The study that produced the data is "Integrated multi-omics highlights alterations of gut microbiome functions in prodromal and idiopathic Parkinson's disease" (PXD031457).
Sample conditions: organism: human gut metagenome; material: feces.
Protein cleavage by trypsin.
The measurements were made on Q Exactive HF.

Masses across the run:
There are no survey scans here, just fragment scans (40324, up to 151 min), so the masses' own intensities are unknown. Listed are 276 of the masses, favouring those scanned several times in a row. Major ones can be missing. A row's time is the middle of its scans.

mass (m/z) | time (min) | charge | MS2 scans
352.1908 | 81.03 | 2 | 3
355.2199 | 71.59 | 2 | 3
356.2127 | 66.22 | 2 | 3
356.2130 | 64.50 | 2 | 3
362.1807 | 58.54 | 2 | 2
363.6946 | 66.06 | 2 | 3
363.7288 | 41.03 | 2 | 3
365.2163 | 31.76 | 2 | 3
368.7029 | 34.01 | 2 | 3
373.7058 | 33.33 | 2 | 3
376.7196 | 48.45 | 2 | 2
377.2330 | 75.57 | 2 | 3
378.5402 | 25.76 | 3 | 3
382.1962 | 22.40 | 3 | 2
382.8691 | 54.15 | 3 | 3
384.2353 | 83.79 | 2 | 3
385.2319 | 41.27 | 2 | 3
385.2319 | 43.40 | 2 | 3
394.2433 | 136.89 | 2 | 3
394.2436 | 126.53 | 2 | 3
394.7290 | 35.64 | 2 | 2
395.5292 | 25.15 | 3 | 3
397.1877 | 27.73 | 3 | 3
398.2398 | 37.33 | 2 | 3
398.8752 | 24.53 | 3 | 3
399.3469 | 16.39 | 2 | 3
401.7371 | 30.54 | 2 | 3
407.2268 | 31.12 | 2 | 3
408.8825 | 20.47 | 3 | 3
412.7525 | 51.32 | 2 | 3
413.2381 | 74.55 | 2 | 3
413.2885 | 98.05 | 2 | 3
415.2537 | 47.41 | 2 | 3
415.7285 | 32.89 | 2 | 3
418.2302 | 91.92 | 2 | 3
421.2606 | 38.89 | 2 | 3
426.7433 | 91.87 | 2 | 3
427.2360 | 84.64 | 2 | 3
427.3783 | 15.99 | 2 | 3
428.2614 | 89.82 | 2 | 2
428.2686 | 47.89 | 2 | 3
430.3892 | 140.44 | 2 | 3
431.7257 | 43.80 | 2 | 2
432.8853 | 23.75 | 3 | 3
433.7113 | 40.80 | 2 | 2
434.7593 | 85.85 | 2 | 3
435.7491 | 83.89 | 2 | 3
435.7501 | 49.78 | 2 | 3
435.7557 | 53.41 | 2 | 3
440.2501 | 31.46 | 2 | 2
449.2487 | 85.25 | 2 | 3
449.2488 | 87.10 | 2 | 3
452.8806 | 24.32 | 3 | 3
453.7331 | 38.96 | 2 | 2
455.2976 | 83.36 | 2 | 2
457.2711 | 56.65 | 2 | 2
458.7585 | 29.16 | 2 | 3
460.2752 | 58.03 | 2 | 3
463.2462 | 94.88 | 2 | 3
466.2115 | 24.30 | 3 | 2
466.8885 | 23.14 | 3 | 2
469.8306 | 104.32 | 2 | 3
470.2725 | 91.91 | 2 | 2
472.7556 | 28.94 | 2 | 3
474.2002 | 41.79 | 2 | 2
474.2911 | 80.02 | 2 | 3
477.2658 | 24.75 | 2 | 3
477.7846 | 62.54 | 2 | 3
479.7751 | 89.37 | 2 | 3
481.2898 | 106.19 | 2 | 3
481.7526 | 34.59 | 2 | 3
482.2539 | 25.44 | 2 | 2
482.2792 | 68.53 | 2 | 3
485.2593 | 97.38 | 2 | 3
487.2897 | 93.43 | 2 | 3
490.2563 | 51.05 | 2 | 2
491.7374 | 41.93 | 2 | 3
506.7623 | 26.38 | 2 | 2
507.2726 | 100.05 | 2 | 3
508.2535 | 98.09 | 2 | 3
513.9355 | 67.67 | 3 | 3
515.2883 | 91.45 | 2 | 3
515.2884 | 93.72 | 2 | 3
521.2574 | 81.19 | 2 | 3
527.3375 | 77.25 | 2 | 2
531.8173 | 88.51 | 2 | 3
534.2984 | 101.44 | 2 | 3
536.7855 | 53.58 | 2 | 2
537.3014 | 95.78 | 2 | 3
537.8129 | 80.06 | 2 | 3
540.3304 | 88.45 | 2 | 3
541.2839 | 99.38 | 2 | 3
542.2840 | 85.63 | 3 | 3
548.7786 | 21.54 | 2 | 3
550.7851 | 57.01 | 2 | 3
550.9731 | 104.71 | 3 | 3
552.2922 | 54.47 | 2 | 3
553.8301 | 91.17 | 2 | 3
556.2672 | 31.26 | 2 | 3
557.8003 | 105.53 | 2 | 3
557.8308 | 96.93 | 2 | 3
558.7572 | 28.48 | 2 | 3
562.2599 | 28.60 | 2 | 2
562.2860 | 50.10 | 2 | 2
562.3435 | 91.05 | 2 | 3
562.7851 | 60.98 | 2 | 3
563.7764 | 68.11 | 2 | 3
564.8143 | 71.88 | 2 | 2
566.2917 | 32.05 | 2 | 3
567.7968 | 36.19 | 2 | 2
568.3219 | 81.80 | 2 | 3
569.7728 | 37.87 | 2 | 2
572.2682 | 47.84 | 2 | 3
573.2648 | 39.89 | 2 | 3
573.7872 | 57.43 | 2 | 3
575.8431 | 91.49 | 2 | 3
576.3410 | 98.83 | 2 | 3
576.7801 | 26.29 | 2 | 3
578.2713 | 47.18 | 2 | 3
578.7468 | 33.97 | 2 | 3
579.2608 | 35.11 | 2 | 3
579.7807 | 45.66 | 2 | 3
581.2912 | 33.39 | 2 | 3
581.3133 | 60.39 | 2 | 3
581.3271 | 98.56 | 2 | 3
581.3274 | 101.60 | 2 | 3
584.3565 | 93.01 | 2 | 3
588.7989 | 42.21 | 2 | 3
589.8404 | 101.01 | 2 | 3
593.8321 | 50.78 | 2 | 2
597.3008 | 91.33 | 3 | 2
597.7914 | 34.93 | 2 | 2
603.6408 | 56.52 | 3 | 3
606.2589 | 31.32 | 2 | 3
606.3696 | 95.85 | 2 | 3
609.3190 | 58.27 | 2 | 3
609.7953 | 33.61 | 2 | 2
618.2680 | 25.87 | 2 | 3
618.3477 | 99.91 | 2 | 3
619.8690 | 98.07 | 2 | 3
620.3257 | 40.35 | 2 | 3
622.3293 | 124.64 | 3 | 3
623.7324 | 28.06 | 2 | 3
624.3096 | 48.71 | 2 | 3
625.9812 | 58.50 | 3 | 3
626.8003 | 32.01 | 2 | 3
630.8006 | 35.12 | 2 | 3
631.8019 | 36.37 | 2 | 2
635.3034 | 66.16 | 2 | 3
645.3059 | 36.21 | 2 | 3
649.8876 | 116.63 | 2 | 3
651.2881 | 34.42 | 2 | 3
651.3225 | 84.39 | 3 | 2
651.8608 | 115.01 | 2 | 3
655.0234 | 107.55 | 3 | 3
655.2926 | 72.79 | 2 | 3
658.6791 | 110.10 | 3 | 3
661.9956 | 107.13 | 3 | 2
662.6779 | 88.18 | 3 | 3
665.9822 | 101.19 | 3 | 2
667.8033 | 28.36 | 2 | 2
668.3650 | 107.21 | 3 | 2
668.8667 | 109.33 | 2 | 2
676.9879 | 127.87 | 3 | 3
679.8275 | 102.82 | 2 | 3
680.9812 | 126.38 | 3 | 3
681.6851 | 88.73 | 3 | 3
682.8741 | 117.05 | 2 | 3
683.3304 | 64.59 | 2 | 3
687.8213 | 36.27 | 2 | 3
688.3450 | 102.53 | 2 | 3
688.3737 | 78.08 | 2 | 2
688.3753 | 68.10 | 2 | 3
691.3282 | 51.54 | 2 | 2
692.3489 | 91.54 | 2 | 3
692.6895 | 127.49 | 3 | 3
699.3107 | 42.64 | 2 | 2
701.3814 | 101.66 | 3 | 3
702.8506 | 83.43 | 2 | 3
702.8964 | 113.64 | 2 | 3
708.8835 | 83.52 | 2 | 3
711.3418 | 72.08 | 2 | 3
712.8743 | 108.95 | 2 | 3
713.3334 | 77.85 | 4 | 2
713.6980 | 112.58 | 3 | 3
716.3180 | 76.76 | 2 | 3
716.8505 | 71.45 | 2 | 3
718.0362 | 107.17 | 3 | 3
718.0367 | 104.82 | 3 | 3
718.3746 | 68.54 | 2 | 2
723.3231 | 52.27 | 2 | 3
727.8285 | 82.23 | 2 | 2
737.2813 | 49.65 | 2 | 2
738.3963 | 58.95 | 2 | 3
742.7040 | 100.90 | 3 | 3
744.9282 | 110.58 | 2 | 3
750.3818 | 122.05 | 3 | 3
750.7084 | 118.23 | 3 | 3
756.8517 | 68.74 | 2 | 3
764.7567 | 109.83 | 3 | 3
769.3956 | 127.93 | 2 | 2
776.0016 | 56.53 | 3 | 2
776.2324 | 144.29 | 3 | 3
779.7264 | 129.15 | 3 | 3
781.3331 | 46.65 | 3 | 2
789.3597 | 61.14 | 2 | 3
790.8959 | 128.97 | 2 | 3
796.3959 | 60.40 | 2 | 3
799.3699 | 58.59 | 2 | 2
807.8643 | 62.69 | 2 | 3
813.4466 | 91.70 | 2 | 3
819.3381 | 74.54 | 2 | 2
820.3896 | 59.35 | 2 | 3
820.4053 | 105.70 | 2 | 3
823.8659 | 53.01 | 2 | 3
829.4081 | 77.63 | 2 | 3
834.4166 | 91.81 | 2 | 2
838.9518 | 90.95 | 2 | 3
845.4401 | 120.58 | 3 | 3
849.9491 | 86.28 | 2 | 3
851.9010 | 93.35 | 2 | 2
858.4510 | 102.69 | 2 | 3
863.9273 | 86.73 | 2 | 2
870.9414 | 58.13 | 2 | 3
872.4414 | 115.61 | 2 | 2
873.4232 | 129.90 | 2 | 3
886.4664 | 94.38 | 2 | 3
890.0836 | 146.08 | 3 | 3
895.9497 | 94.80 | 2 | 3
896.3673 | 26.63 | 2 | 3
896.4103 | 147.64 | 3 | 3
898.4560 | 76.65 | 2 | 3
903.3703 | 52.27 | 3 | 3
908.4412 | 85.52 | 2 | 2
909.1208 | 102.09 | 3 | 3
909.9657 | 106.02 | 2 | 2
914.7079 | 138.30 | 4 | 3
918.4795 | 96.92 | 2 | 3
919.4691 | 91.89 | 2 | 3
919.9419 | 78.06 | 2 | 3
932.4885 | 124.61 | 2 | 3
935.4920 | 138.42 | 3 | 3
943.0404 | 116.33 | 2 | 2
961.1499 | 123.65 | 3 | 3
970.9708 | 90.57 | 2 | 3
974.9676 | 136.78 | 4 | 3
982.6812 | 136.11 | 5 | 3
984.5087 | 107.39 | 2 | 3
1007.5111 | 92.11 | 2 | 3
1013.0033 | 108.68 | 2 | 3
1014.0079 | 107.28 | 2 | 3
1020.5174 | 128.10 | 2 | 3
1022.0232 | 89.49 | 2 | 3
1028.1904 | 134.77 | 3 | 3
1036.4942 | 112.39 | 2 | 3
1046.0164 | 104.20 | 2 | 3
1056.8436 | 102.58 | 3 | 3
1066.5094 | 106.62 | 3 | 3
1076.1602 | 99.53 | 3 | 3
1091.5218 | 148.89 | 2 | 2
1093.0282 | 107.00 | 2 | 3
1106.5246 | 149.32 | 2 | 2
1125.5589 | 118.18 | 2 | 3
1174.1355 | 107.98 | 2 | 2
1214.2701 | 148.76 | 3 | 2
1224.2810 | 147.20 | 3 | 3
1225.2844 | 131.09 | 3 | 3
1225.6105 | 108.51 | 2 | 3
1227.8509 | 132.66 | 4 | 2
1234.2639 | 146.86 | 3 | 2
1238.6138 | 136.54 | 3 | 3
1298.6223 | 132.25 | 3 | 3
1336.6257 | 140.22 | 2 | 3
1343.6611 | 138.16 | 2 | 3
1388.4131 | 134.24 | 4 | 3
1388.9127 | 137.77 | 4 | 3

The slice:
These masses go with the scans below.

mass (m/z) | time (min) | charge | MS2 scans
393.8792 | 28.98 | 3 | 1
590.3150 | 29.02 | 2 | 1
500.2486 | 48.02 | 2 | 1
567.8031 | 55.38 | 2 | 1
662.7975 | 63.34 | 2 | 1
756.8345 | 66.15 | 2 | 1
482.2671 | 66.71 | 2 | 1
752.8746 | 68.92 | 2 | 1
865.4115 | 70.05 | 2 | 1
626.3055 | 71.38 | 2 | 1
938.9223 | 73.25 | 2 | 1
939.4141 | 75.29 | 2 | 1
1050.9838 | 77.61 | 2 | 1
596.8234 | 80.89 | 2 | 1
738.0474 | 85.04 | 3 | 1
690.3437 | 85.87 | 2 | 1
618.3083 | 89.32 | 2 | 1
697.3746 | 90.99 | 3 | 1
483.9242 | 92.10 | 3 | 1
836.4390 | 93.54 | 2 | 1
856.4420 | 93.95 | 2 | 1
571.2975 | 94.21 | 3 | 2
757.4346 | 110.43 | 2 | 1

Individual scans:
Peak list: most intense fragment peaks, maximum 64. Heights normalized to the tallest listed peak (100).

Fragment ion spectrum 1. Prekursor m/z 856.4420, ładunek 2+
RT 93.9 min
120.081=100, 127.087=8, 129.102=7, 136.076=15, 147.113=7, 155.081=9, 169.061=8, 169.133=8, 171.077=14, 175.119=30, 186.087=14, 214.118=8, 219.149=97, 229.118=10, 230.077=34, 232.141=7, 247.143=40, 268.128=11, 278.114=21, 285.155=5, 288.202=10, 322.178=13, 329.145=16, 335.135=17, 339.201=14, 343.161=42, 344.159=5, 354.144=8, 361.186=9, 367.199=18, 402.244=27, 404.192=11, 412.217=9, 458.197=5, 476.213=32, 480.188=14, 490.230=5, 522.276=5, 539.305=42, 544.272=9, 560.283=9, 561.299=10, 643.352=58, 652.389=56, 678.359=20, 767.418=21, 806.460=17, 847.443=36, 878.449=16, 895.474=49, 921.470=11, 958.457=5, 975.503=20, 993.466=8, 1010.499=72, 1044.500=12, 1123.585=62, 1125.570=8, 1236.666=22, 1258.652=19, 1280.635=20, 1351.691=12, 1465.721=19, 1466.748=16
Peptide: FVNDLLDQDIHNLR
Est. probability: 99%
Not ruled out: none
Fragment matches: 120.081: immonium F, 175.119: y1, 214.118: internal VN, 219.149: a2, 229.118: internal DL, 230.077: internal ND, 247.143: b2, 288.202: y2, 329.145: internal VND, 343.161: internal NDL, 344.159: b3-17, 361.186: b3, 402.244: y3, 458.197: b4-18, 476.213: b4, 522.276: y4-17, 539.305: y4, 652.389: y5, 767.418: y6, 847.443: prec-18^2, 878.449: y7-17, 895.474: y7, 993.466: y8-17, 1010.499: y8, 1123.585: y9, 1236.666: y10, 1351.691: y11, 1465.721: y12, 1466.748: y12 isotope

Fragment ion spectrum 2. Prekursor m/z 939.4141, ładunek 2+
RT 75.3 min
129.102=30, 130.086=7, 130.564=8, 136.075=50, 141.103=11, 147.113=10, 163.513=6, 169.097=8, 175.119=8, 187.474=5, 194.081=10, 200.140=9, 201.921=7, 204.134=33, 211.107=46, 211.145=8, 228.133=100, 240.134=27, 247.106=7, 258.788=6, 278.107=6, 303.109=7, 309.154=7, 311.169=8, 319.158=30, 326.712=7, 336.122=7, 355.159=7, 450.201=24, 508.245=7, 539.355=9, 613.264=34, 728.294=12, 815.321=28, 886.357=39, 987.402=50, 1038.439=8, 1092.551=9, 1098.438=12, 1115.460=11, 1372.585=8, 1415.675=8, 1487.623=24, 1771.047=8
Peptide: VQYN(+0.98)GSLQTASDYMDGK
Est. probability: 90%
Not ruled out: none
Fragment matches: 129.102: y1-18, 130.086: y1-17, 136.075: immonium Y, 147.113: y1, 200.140: a2, 204.134: y2, 211.107: b2-17, 228.133: b2, 319.158: y3, 336.122: internal YN(+0.98)G, 450.201: y4, 613.264: y5, 728.294: y6, 815.321: y7, 886.357: y8, 987.402: y9, 1098.438: y10-17, 1115.460: y10, 1372.585: y13, 1487.623: y14

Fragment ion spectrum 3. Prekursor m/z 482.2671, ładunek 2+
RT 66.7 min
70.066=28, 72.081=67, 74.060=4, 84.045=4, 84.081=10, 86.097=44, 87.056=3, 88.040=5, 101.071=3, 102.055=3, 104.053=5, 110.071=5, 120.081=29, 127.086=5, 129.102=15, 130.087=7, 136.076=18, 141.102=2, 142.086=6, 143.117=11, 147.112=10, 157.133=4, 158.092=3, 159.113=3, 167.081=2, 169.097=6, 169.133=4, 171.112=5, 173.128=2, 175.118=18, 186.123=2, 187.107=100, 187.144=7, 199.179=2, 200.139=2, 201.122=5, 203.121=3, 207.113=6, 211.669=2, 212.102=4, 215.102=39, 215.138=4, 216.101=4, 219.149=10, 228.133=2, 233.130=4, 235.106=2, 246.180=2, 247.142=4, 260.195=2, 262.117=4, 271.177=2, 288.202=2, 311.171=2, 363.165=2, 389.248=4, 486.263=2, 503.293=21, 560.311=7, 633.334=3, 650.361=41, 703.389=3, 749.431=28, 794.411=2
Peptide: DVVFNTLR
Est. probability: 98%
Not ruled out: none
Fragment matches: 72.081: immonium V, 74.060: immonium T, 86.097: immonium L/I, 87.056: immonium N, 88.040: a1, 120.081: immonium F, 158.092: y1-17, 175.118: y1, 187.107: a2, 187.144: internal TL-28, 215.102: b2, 215.138: internal TL, 216.101: internal NT, 219.149: internal VF-28, 247.142: internal VF, 262.117: internal FN, 271.177: y2-17, 288.202: y2, 363.165: internal FNT, 389.248: y3, 486.263: y4-17, 503.293: y4, 633.334: y5-17, 650.361: y5, 749.431: y6

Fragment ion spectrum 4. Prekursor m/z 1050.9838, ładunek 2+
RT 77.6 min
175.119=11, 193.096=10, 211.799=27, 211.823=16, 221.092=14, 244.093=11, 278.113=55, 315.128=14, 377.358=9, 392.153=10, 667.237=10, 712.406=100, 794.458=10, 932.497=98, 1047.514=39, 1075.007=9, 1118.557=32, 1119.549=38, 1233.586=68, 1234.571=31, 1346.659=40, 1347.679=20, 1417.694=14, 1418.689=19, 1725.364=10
Peptide: YGGYNEALDADGYPVNAGVR
Est. probability: 99%
Not ruled out: none
Fragment matches: 175.119: y1, 193.096: a2, 221.092: b2, 244.093: internal NE, 278.113: b3, 315.128: internal NEA, 392.153: internal GGYN, 667.237: b6-17, 712.406: y7, 932.497: y9, 1047.514: y10, 1118.557: y11, 1119.549: y11 isotope, 1233.586: y12, 1234.571: y12 isotope, 1346.659: y13, 1347.679: y13 isotope, 1417.694: y14, 1418.689: y14 isotope

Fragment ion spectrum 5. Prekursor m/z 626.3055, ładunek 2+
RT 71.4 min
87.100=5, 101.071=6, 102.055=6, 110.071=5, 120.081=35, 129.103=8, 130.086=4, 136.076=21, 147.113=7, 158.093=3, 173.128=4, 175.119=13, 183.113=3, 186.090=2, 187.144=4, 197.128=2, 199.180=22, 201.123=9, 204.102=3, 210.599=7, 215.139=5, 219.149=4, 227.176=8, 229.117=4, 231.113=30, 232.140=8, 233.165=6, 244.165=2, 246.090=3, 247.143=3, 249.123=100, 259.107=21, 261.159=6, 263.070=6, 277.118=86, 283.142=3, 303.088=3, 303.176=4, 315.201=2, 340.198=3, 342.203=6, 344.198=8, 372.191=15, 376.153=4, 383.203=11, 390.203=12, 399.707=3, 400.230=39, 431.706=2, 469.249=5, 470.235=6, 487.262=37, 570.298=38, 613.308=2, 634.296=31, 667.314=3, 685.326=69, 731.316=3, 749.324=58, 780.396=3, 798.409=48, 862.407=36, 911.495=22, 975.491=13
Peptide: EFLLDM(+15.99)SPAGR
Est. probability: 99%
Not ruled out: none
Fragment matches: 102.055: a1, 120.081: immonium F, 158.093: y1-17, 175.119: y1, 199.180: internal LL-28, 201.123: internal LD-28, 227.176: internal LL, 229.117: internal LD, 232.140: y2, 233.165: internal FL-28, 249.123: a2, 259.107: b2-18, 261.159: internal FL, 263.070: internal DM(+15.99), 277.118: b2, 303.176: y3, 342.203: internal LLD, 372.191: b3-18, 376.153: internal LDM(+15.99), 383.203: y4-17, 390.203: b3, 399.707: y8-64^2, 400.230: y4, 431.706: y8^2, 469.249: y5-18, 470.235: y5-17, 487.262: y5, 570.298: y6-64, 634.296: y6, 685.326: y7-64, 731.316: y7-18, 749.324: y7, 798.409: y8-64, 862.407: y8, 911.495: y9-64, 975.491: y9

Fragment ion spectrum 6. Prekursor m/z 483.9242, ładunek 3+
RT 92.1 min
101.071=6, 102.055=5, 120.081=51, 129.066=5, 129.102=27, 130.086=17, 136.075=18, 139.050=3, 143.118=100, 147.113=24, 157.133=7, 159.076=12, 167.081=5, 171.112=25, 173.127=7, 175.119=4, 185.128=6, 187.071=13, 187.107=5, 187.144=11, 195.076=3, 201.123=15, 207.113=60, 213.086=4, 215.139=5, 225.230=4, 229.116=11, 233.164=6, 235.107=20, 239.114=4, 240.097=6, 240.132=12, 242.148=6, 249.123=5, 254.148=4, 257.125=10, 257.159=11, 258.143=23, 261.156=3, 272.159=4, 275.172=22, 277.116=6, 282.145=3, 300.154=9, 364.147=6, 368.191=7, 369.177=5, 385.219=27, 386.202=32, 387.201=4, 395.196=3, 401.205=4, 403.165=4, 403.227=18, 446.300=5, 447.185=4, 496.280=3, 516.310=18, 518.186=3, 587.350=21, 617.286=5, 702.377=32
Peptide: GLSFETLDAIQQK
Est. probability: 99%
Not ruled out: none
Fragment matches: 101.071: immonium Q, 102.055: immonium E, 120.081: immonium F, 129.102: y1-18, 130.086: y1-17, 143.118: a2, 147.113: y1, 157.133: internal AI-28, 159.076: internal DA-28, 171.112: b2, 173.127: internal LS-28, 185.128: internal AI, 187.071: internal DA, 187.144: internal TL-28, 201.123: internal LS, 207.113: internal SF-28, 215.139: internal TL, 229.116: internal LD, 235.107: internal SF, 240.132: b3-18, 242.148: internal IQ, 249.123: internal FE-28, 257.125: internal QQ, 257.159: y2-18, 258.143: b3, 275.172: y2, 277.116: internal FE, 300.154: internal LDA, 364.147: internal SFE, 385.219: y3-18, 386.202: y3-17, 387.201: b4-18, 401.205: internal TLDA, 403.227: y3, 516.310: y4, 587.350: y5, 617.286: b6-18, 702.377: y6

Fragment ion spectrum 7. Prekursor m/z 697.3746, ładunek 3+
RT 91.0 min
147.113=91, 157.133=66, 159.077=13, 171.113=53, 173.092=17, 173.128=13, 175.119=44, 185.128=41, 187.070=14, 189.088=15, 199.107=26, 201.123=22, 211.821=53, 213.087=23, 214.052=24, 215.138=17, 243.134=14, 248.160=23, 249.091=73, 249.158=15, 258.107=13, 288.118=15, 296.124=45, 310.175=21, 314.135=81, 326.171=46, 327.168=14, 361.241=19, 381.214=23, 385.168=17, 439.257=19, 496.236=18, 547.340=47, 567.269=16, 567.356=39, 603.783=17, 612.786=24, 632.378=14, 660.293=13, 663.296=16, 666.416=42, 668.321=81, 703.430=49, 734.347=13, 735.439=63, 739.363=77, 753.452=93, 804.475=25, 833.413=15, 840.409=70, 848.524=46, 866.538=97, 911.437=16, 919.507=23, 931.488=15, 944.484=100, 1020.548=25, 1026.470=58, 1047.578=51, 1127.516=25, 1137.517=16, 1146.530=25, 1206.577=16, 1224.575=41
Peptide: KPDILVSIPTDATATADAYK
Est. probability: 99%
Not ruled out: none
Fragment matches: 147.113: y1, 159.077: internal DA-28, 171.113: internal PT-28, 173.092: internal AT, 173.128: internal SI-28, 187.070: internal DA, 199.107: internal PT, 201.123: internal SI, 213.087: internal PD, 258.107: internal ADA, 288.118: internal TDA, 296.124: internal PTD-18, 310.175: y2, 314.135: internal PTD, 326.171: internal PDI, 327.168: internal PDI isotope, 381.214: y3, 385.168: internal PTDA, 439.257: internal PDIL, 496.236: y4, 567.269: y5, 567.356: b5, 603.783: y12-18^2, 612.786: y12^2, 666.416: b6, 668.321: y6, 735.439: b7-18, 739.363: y7, 753.452: b7, 840.409: y8, 848.524: b8-18, 866.538: b8, 911.437: y9, 1026.470: y10, 1047.578: b10-17, 1127.516: y11, 1206.577: y12-18, 1224.575: y12

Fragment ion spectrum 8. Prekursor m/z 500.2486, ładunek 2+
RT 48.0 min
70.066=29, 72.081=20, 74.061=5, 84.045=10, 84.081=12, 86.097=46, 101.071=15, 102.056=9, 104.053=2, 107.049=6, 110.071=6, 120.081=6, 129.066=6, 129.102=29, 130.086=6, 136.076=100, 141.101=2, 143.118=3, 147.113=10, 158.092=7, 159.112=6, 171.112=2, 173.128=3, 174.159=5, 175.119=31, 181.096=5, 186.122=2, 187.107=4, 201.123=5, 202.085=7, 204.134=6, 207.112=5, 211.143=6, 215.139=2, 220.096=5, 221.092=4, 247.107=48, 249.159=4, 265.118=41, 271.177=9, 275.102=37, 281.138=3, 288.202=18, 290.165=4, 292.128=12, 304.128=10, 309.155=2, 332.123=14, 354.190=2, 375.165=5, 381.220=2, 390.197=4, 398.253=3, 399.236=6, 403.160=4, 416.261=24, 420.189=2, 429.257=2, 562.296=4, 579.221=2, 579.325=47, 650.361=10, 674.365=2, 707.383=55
Peptide: EYGAYQLR
Est. probability: 99%
Not ruled out: none
Fragment matches: 84.045: immonium E-18, 86.097: immonium L/I, 101.071: immonium Q, 102.056: a1, 129.066: internal GA, 136.076: immonium Y, 158.092: y1-17, 175.119: y1, 221.092: internal YG, 265.118: a2, 271.177: y2-17, 275.102: b2-18, 288.202: y2, 290.165: y4^2, 292.128: internal YQ, 332.123: b3-18, 398.253: y3-18, 399.236: y3-17, 403.160: b4-18, 416.261: y3, 420.189: internal GAYQ, 562.296: y4-17, 579.325: y4, 650.361: y5, 707.383: y6

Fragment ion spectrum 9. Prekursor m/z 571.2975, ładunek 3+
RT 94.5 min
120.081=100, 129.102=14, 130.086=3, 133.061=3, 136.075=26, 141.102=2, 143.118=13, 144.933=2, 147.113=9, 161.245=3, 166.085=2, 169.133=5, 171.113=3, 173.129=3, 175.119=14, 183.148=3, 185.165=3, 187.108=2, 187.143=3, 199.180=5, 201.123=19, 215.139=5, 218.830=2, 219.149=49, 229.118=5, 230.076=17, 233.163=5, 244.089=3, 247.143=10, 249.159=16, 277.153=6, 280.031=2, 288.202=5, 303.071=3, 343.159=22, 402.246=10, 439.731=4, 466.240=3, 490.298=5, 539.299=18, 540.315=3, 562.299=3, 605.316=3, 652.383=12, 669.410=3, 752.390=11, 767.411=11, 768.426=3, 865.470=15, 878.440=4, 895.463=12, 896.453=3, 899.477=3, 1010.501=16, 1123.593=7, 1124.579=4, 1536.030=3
Same neutral mass as scan 1, in a different charge state. Shared peaks include scan 1's y2, y3, y4, y5, y6, y7, y8 and y9.
Peptide: FVNDLLDQDIHNLR
Est. probability: 99%
Not ruled out: none
Fragment matches: 120.081: immonium F, 175.119: y1, 201.123: internal DL-28, 219.149: a2, 229.118: internal DL, 230.076: internal ND, 244.089: internal DQ, 247.143: b2, 288.202: y2, 343.159: internal NDL, 402.246: y3, 439.731: y7-17^2, 539.299: y4, 562.299: y9^2, 652.383: y5, 767.411: y6, 768.426: y6 isotope, 878.440: y7-17, 895.463: y7, 896.453: y7 isotope, 1010.501: y8, 1123.593: y9, 1124.579: y9 isotope

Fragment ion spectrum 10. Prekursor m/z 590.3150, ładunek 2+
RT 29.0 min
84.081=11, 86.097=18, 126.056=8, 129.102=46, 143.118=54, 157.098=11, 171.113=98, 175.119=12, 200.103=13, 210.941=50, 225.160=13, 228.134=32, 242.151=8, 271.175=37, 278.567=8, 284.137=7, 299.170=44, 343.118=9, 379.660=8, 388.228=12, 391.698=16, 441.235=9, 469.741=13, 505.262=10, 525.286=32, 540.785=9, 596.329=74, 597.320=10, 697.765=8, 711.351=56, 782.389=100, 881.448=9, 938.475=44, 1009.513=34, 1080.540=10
Peptide: VAAGVADAHNVR
Est. probability: 99%
Not ruled out: none
Fragment matches: 129.102: internal GV-28, 143.118: a2, 157.098: internal GV, 171.113: b2, 175.119: y1, 200.103: internal AAG, 228.134: internal AGV, 242.151: b3, 271.175: a4, 299.170: b4, 388.228: y3, 391.698: y7^2, 441.235: y8^2, 469.741: y9^2, 505.262: y10^2, 525.286: y4, 540.785: y11^2, 596.329: y5, 711.351: y6, 782.389: y7, 881.448: y8, 938.475: y9, 1009.513: y10, 1080.540: y11

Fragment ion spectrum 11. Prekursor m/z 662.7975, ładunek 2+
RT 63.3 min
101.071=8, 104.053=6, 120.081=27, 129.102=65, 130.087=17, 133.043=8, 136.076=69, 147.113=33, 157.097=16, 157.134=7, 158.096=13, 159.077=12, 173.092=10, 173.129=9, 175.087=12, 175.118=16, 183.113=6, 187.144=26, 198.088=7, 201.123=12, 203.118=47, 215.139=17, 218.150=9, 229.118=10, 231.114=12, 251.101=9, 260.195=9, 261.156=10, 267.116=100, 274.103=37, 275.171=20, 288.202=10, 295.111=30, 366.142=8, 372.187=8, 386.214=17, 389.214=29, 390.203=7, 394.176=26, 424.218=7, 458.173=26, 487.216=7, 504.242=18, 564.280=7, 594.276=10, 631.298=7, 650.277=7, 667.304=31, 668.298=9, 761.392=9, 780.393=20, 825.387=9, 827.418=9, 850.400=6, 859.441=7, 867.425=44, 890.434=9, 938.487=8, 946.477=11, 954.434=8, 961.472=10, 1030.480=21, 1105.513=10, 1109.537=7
Peptide: M(+15.99)FYSIYDNGAK
Est. probability: 99%
Not ruled out: none
Fragment matches: 104.053: immonium M, 120.081: immonium F, 129.102: y1-18, 130.087: y1-17, 136.076: immonium Y, 147.113: y1, 201.123: y2-17, 218.150: y2, 231.114: b2-64, 251.101: internal YS, 267.116: a2, 275.171: y3, 295.111: b2, 372.187: y4-17, 389.214: y4, 394.176: b3-64, 458.173: b3, 487.216: y5-17, 504.242: y5, 650.277: y6-17, 667.304: y6, 668.298: y6 isotope, 780.393: y7, 850.400: y8-17, 867.425: y8, 1030.480: y9

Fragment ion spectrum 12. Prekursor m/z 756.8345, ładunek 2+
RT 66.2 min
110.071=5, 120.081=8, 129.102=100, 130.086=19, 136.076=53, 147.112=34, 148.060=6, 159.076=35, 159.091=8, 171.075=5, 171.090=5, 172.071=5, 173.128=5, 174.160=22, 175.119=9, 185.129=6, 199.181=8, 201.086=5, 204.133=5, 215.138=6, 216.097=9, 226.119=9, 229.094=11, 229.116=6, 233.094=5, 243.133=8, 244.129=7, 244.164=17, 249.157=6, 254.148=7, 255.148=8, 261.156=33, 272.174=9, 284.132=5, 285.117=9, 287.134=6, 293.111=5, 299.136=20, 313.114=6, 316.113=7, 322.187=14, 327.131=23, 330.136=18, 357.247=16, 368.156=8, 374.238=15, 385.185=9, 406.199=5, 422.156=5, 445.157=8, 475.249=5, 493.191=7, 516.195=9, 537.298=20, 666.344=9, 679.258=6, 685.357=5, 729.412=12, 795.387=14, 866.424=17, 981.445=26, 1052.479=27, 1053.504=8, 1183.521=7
Peptide: TGGNMADAEEYLNK
Est. probability: 99%
Not ruled out: none
Fragment matches: 129.102: y1-18, 130.086: y1-17, 136.076: immonium Y, 147.112: y1, 159.076: b2, 172.071: internal GN, 201.086: internal AE, 216.097: b3, 229.094: internal GGN, 244.129: y2-17, 261.156: y2, 293.111: internal EY, 313.114: b4-17, 316.113: internal DAE, 330.136: b4, 374.238: y3, 406.199: internal EYL, 422.156: internal EEY, 445.157: internal DAEE, 493.191: internal AEEY, 537.298: y4, 666.344: y5, 795.387: y6, 866.424: y7, 981.445: y8, 1052.479: y9, 1183.521: y10

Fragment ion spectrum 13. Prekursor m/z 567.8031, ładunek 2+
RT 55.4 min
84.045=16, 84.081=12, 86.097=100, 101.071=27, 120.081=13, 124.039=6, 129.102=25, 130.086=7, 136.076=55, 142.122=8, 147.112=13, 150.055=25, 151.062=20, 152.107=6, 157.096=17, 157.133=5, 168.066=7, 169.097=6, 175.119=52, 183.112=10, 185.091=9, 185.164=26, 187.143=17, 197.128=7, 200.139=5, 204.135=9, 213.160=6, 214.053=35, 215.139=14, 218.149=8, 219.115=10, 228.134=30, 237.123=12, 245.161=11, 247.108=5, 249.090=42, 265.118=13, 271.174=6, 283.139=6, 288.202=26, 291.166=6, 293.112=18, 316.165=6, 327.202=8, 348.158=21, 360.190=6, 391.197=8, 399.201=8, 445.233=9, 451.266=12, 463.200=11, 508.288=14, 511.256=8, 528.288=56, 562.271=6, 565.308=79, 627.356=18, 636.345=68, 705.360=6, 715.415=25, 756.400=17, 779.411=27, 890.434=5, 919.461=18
Peptide: AGVQPAFM(+15.99)VAK
Est. probability: 90%
Not ruled out: none
Fragment matches: 84.045: immonium Q-17, 84.081: immonium K-17, 101.071: a2, 120.081: immonium F, 129.102: y1-18, 130.086: y1-17, 147.112: y1, 200.139: a3, 218.149: y2, 228.134: b3, 715.415: y7-64, 779.411: y7, 890.434: y8-17

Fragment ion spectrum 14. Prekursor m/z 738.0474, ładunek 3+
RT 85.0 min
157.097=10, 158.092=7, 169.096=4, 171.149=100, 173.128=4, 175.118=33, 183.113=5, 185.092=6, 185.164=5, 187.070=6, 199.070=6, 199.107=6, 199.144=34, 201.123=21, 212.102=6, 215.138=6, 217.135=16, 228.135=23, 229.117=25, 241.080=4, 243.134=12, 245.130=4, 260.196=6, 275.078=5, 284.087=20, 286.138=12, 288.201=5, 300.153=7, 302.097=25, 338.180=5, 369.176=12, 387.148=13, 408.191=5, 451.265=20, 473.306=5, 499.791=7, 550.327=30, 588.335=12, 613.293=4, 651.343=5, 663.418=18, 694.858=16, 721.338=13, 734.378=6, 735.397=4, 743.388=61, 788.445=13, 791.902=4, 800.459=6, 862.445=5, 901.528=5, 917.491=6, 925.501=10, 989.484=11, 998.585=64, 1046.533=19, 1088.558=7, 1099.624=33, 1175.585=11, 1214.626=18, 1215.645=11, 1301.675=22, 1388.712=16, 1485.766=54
Peptide: VVEGDLNPSSDTPTHLVLYR
Est. probability: 99%
Not ruled out: none
Fragment matches: 157.097: internal PS-28, 158.092: y1-17, 171.149: a2, 175.118: y1, 185.092: internal PS, 187.070: internal EG, 199.107: internal TP, 199.144: b2, 201.123: internal VE-28, 212.102: internal NP, 228.135: internal LN, 229.117: internal VE, 284.087: internal EGD-18, 286.138: internal VEG, 300.153: internal TPT, 302.097: internal EGD, 338.180: y2, 387.148: internal PSSD, 451.265: y3, 499.791: y8^2, 550.327: y4, 651.343: y11^2, 663.418: y5, 694.858: y12^2, 734.378: y13-18^2, 743.388: y13^2, 791.902: y14-17^2, 901.528: y7, 998.585: y8, 1099.624: y9, 1301.675: y11, 1388.712: y12, 1485.766: y13

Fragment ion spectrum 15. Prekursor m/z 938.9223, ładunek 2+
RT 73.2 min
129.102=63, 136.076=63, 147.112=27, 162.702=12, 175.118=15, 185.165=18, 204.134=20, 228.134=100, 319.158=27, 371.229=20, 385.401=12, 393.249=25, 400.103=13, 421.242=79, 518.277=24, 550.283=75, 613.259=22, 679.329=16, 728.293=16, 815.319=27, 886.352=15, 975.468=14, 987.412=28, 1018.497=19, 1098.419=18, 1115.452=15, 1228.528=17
Compared with scan 2, the neutral mass is about 0.98 Da lighter. The peaks in common include scan 2's y2, y3, y5, y6, y7, y8, y9 and y10.
Peptide: VQYNGSLQTASDYMDGK
Est. probability: 99%
Not ruled out: none
Fragment matches: 129.102: y1-18, 136.076: immonium Y, 147.112: y1, 204.134: y2, 228.134: b2, 319.158: y3, 613.259: y5, 728.293: y6, 815.319: y7, 886.352: y8, 987.412: y9, 1098.419: y10-17, 1115.452: y10, 1228.528: y11

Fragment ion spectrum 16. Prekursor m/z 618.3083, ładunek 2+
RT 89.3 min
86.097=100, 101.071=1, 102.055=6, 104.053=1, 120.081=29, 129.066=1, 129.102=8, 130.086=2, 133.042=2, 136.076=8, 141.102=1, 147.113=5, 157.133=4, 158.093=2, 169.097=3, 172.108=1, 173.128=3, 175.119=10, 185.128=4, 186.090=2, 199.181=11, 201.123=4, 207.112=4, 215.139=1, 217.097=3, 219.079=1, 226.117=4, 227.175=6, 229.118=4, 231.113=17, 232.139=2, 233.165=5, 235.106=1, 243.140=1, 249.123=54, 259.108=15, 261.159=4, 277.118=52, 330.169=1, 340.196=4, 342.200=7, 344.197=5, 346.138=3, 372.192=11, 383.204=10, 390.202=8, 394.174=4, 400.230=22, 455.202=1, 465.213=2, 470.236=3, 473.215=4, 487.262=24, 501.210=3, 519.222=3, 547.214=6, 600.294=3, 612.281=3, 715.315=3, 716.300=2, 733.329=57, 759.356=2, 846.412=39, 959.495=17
Compared with scan 5, this peptide measures about 15.99 Da lighter. The peaks in common include scan 5's b2, b3, y1, y2, y4 and y5. Moved by the same mass: scan 5's y7 to 733.329, y8 to 846.412, y9 to 959.495.
Peptide: EFLLDMSPAGR
Est. probability: 99%
Not ruled out: none
Fragment matches: 86.097: immonium L/I, 101.071: internal AG-28, 102.055: a1, 104.053: immonium M, 120.081: immonium F, 129.066: internal AG, 141.102: internal PA-28, 158.093: y1-17, 169.097: internal PA, 175.119: y1, 199.181: internal LL-28, 201.123: internal LD-28, 219.079: internal MS, 226.117: internal PAG, 227.175: internal LL, 229.118: internal LD, 232.139: y2, 233.165: internal FL-28, 249.123: a2, 259.108: b2-18, 261.159: internal FL, 277.118: b2, 342.200: internal LLD, 372.192: b3-18, 383.204: y4-17, 390.202: b3, 400.230: y4, 470.236: y5-17, 487.262: y5, 715.315: y7-18, 716.300: y7-17, 733.329: y7, 846.412: y8, 959.495: y9

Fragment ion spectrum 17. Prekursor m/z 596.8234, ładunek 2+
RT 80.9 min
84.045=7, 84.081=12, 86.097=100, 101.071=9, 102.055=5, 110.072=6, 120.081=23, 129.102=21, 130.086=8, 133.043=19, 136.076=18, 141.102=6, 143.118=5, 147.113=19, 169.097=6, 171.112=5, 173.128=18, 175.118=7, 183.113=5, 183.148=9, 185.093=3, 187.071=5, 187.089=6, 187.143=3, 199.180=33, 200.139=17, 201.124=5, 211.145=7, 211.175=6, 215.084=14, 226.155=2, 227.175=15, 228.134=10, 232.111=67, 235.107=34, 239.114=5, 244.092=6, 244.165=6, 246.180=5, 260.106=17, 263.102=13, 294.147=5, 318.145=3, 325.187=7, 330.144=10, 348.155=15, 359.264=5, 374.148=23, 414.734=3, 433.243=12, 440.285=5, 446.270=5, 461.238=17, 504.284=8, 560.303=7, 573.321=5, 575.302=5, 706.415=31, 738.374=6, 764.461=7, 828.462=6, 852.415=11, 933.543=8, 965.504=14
Peptide: C(+57.02)VNIPSYLVK
Est. probability: 99%
Not ruled out: none
Fragment matches: 84.081: immonium K-17, 86.097: immonium L/I, 129.102: y1-18, 130.086: y1-17, 133.043: a1, 136.076: immonium Y, 147.113: y1, 183.148: internal IP-28, 185.093: internal PS, 200.139: internal NI-28, 211.145: internal IP, 228.134: internal NI, 232.111: a2, 246.180: y2, 260.106: b2, 325.187: internal NIP, 330.144: internal PSY-18, 348.155: internal PSY, 359.264: y3, 374.148: b3, 461.238: internal IPSY, 560.303: internal PSYLV, 706.415: y6, 933.543: y8

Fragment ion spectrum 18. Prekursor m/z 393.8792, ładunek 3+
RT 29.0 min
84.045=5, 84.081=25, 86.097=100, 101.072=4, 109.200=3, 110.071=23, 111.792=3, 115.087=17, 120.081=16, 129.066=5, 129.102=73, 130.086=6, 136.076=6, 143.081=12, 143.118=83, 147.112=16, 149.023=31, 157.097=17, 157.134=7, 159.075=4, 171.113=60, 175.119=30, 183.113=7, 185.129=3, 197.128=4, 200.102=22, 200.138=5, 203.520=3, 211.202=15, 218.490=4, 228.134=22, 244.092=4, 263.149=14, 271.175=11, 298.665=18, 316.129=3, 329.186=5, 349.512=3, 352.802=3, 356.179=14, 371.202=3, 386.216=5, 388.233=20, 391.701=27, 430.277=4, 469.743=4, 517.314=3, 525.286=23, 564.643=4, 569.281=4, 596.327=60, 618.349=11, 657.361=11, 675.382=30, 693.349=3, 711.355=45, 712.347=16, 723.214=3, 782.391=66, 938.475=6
Same neutral mass as scan 10, in a different charge state and at about the same time. Recurring here: that scan's y3, y4, y5, y6, y7, y7^2, y9 and y9^2.
Peptide: VAAGVADAHNVR
Est. probability: 99%
Not ruled out: none
Fragment matches: 101.072: internal AG-28, 110.071: immonium H, 115.087: internal AA-28, 129.066: internal AG, 129.102: internal GV-28, 143.081: internal AA, 143.118: a2, 157.097: internal GV, 171.113: b2, 175.119: y1, 200.102: internal AAG, 228.134: internal AGV, 263.149: y4^2, 298.665: y5^2, 356.179: y6^2, 371.202: y3-17, 388.233: y3, 391.701: y7^2, 469.743: y9^2, 525.286: y4, 596.327: y5, 693.349: y6-18, 711.355: y6, 712.347: y6 isotope, 782.391: y7, 938.475: y9

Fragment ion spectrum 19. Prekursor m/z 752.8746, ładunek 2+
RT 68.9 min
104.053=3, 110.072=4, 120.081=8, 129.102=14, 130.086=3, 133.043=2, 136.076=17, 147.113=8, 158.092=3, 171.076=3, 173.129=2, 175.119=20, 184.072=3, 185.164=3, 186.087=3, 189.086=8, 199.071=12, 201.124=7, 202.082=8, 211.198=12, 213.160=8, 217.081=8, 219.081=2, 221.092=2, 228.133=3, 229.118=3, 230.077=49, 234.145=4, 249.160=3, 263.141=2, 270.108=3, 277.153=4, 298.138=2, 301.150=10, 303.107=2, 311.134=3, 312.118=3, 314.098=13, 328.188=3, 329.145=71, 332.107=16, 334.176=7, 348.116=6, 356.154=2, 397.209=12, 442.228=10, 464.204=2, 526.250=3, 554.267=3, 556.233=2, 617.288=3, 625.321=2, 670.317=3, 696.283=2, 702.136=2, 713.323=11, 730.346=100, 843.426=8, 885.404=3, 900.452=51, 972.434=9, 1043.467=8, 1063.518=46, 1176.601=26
Peptide: NDVLYGIPSGNAER
Est. probability: 95%
Not ruled out: none
Fragment matches: 136.076: immonium Y, 158.092: y1-17, 175.119: y1, 185.164: internal VL-28, 186.087: internal NA, 202.082: a2, 213.160: internal VL, 221.092: internal YG, 230.077: b2, 249.160: internal LY-28, 277.153: internal LY, 301.150: a3, 311.134: b3-18, 312.118: b3-17, 328.188: internal DVL, 329.145: b3, 334.176: internal LYG, 356.154: internal PSGN, 442.228: b4, 556.233: internal PSGNAE, 713.323: y7-17, 730.346: y7, 843.426: y8, 900.452: y9, 1063.518: y10, 1176.601: y11

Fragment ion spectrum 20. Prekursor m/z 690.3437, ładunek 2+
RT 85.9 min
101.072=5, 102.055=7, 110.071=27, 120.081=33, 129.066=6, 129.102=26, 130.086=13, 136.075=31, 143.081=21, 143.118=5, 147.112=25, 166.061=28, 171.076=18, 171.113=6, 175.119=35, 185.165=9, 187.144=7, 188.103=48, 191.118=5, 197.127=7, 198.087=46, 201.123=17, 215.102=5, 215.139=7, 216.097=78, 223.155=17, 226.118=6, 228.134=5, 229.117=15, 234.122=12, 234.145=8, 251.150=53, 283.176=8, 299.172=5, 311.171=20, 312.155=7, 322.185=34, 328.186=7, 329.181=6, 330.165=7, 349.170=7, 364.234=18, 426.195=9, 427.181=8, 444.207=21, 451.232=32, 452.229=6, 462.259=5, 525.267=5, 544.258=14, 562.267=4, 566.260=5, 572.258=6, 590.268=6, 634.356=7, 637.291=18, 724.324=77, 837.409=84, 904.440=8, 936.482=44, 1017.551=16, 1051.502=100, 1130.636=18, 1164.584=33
Peptide: NTIDVLSADEFR
Est. probability: 99%
Not ruled out: none
Fragment matches: 102.055: immonium E, 120.081: immonium F, 175.119: y1, 187.144: internal TI-28, 188.103: a2, 197.127: internal TI-18, 198.087: b2-18, 201.123: internal LS, 215.102: internal DV, 215.139: internal TI, 216.097: b2, 229.117: internal ID, 311.171: b3-18, 312.155: b3-17, 322.185: y2, 328.186: internal IDV, 329.181: b3, 330.165: internal TID, 426.195: b4-18, 427.181: b4-17, 444.207: b4, 451.232: y3, 452.229: y3 isotope, 525.267: b5-18, 566.260: y4, 637.291: y5, 724.324: y6, 837.409: y7, 936.482: y8, 1051.502: y9, 1164.584: y10

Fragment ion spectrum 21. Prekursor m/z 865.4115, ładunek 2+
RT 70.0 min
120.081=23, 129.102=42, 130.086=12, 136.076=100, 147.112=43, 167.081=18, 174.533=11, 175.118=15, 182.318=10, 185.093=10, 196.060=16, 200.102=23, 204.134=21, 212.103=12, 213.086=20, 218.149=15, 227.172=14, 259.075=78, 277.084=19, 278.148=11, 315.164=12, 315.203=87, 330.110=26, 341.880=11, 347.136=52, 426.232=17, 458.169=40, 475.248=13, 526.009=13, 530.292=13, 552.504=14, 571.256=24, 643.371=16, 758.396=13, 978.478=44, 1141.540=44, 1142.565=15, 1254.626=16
Peptide: EM(+15.99)AQLYGYDISQPAK
Est. probability: 99%
Not ruled out: none
Fragment matches: 129.102: y1-18, 130.086: y1-17, 136.076: immonium Y, 147.112: y1, 200.102: internal AQ, 213.086: b2-64, 218.149: y2, 259.075: b2-18, 277.084: b2, 315.203: y3, 330.110: b3-18, 347.136: internal M(+15.99)AQ, 426.232: y4-17, 458.169: b4-18, 530.292: y5, 571.256: b5-18, 643.371: y6, 758.396: y7, 978.478: y9, 1141.540: y10, 1254.626: y11

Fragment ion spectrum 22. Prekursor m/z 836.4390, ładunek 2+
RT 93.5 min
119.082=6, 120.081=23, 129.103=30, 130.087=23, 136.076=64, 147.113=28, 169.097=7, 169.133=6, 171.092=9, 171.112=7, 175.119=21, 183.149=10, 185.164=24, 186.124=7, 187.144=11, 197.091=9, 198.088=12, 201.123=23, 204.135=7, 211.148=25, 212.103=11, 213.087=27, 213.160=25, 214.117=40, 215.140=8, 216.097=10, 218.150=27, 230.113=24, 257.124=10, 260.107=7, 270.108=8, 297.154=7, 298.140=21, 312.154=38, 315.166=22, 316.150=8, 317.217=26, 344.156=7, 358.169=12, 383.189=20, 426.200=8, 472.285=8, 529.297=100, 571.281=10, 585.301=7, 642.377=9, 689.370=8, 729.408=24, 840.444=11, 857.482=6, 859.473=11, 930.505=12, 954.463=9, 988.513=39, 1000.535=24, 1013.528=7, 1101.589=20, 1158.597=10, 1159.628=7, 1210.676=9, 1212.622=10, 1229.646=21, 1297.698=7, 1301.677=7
Peptide: VNTQQIMQSLPDVAK
Est. probability: 99%
Not ruled out: none
Fragment matches: 129.103: y1-18, 130.087: y1-17, 147.113: y1, 171.112: internal VA, 186.124: a2, 197.091: b2-17, 198.088: internal NT-18, 201.123: y2-17, 212.103: internal TQ-18, 213.087: internal PD, 214.117: b2, 216.097: internal NT, 218.150: y2, 230.113: internal TQ, 257.124: internal QQ, 260.107: internal MQ, 297.154: b3-18, 298.140: b3-17, 312.154: internal PDV, 315.166: b3, 317.217: y3, 344.156: internal NTQ, 358.169: internal TQQ, 383.189: internal PDVA, 426.200: b4-17, 529.297: y5, 571.281: b5, 642.377: y6, 729.408: y7, 840.444: y8-17, 857.482: y8, 988.513: y9, 1101.589: y10, 1212.622: y11-17, 1229.646: y11

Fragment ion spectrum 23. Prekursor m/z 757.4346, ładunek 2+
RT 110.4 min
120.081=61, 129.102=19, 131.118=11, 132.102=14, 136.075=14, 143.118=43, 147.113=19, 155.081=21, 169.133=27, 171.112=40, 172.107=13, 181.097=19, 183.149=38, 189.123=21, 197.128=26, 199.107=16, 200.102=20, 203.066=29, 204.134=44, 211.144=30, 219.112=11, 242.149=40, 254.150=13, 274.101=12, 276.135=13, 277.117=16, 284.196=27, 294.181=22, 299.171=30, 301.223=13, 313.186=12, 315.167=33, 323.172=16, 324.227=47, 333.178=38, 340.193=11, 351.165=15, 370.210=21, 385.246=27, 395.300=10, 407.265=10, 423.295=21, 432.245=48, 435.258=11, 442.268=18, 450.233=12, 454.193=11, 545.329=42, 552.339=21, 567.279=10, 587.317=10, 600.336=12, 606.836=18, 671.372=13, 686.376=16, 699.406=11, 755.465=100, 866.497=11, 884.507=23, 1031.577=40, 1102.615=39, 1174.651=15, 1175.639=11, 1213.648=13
Peptide: LGIQAFEPILVEGK
Est. probability: 99%
Not ruled out: none
Fragment matches: 120.081: immonium F, 129.102: y1-18, 143.118: a2, 147.113: y1, 171.112: b2, 172.107: internal QA-28, 183.149: internal PI-28, 200.102: internal QA, 204.134: y2, 211.144: internal PI, 219.112: internal AF, 242.149: internal IQ, 277.117: internal FE, 284.196: b3, 299.171: internal GIQ, 313.186: internal IQA, 315.167: y3-18, 324.227: internal PIL, 333.178: y3, 370.210: internal GIQA, 423.295: internal PILV, 432.245: y4, 545.329: y5, 552.339: internal PILVE, 606.836: y11-18^2, 755.465: y7, 866.497: y8-18, 884.507: y8, 1031.577: y9, 1102.615: y10, 1213.648: y11-17

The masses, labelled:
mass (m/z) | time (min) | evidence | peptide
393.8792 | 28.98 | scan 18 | VAAGVADAHNVR
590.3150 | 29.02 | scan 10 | VAAGVADAHNVR
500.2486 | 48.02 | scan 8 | EYGAYQLR
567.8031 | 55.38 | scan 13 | AGVQPAFM(+15.99)VAK
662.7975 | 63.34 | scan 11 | M(+15.99)FYSIYDNGAK
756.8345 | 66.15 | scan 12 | TGGNMADAEEYLNK
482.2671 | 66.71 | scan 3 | DVVFNTLR
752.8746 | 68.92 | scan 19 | NDVLYGIPSGNAER
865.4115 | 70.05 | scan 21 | EM(+15.99)AQLYGYDISQPAK
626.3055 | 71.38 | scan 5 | EFLLDM(+15.99)SPAGR
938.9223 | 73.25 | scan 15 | VQYNGSLQTASDYMDGK
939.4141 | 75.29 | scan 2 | VQYN(+0.98)GSLQTASDYMDGK
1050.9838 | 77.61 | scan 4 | YGGYNEALDADGYPVNAGVR
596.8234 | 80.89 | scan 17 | C(+57.02)VNIPSYLVK
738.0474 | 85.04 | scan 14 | VVEGDLNPSSDTPTHLVLYR
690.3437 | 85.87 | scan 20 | NTIDVLSADEFR
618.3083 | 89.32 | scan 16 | EFLLDMSPAGR
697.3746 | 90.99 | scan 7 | KPDILVSIPTDATATADAYK
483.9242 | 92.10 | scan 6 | GLSFETLDAIQQK
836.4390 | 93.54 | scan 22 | VNTQQIMQSLPDVAK
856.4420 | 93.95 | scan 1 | FVNDLLDQDIHNLR
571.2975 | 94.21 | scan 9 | FVNDLLDQDIHNLR
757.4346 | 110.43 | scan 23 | LGIQAFEPILVEGK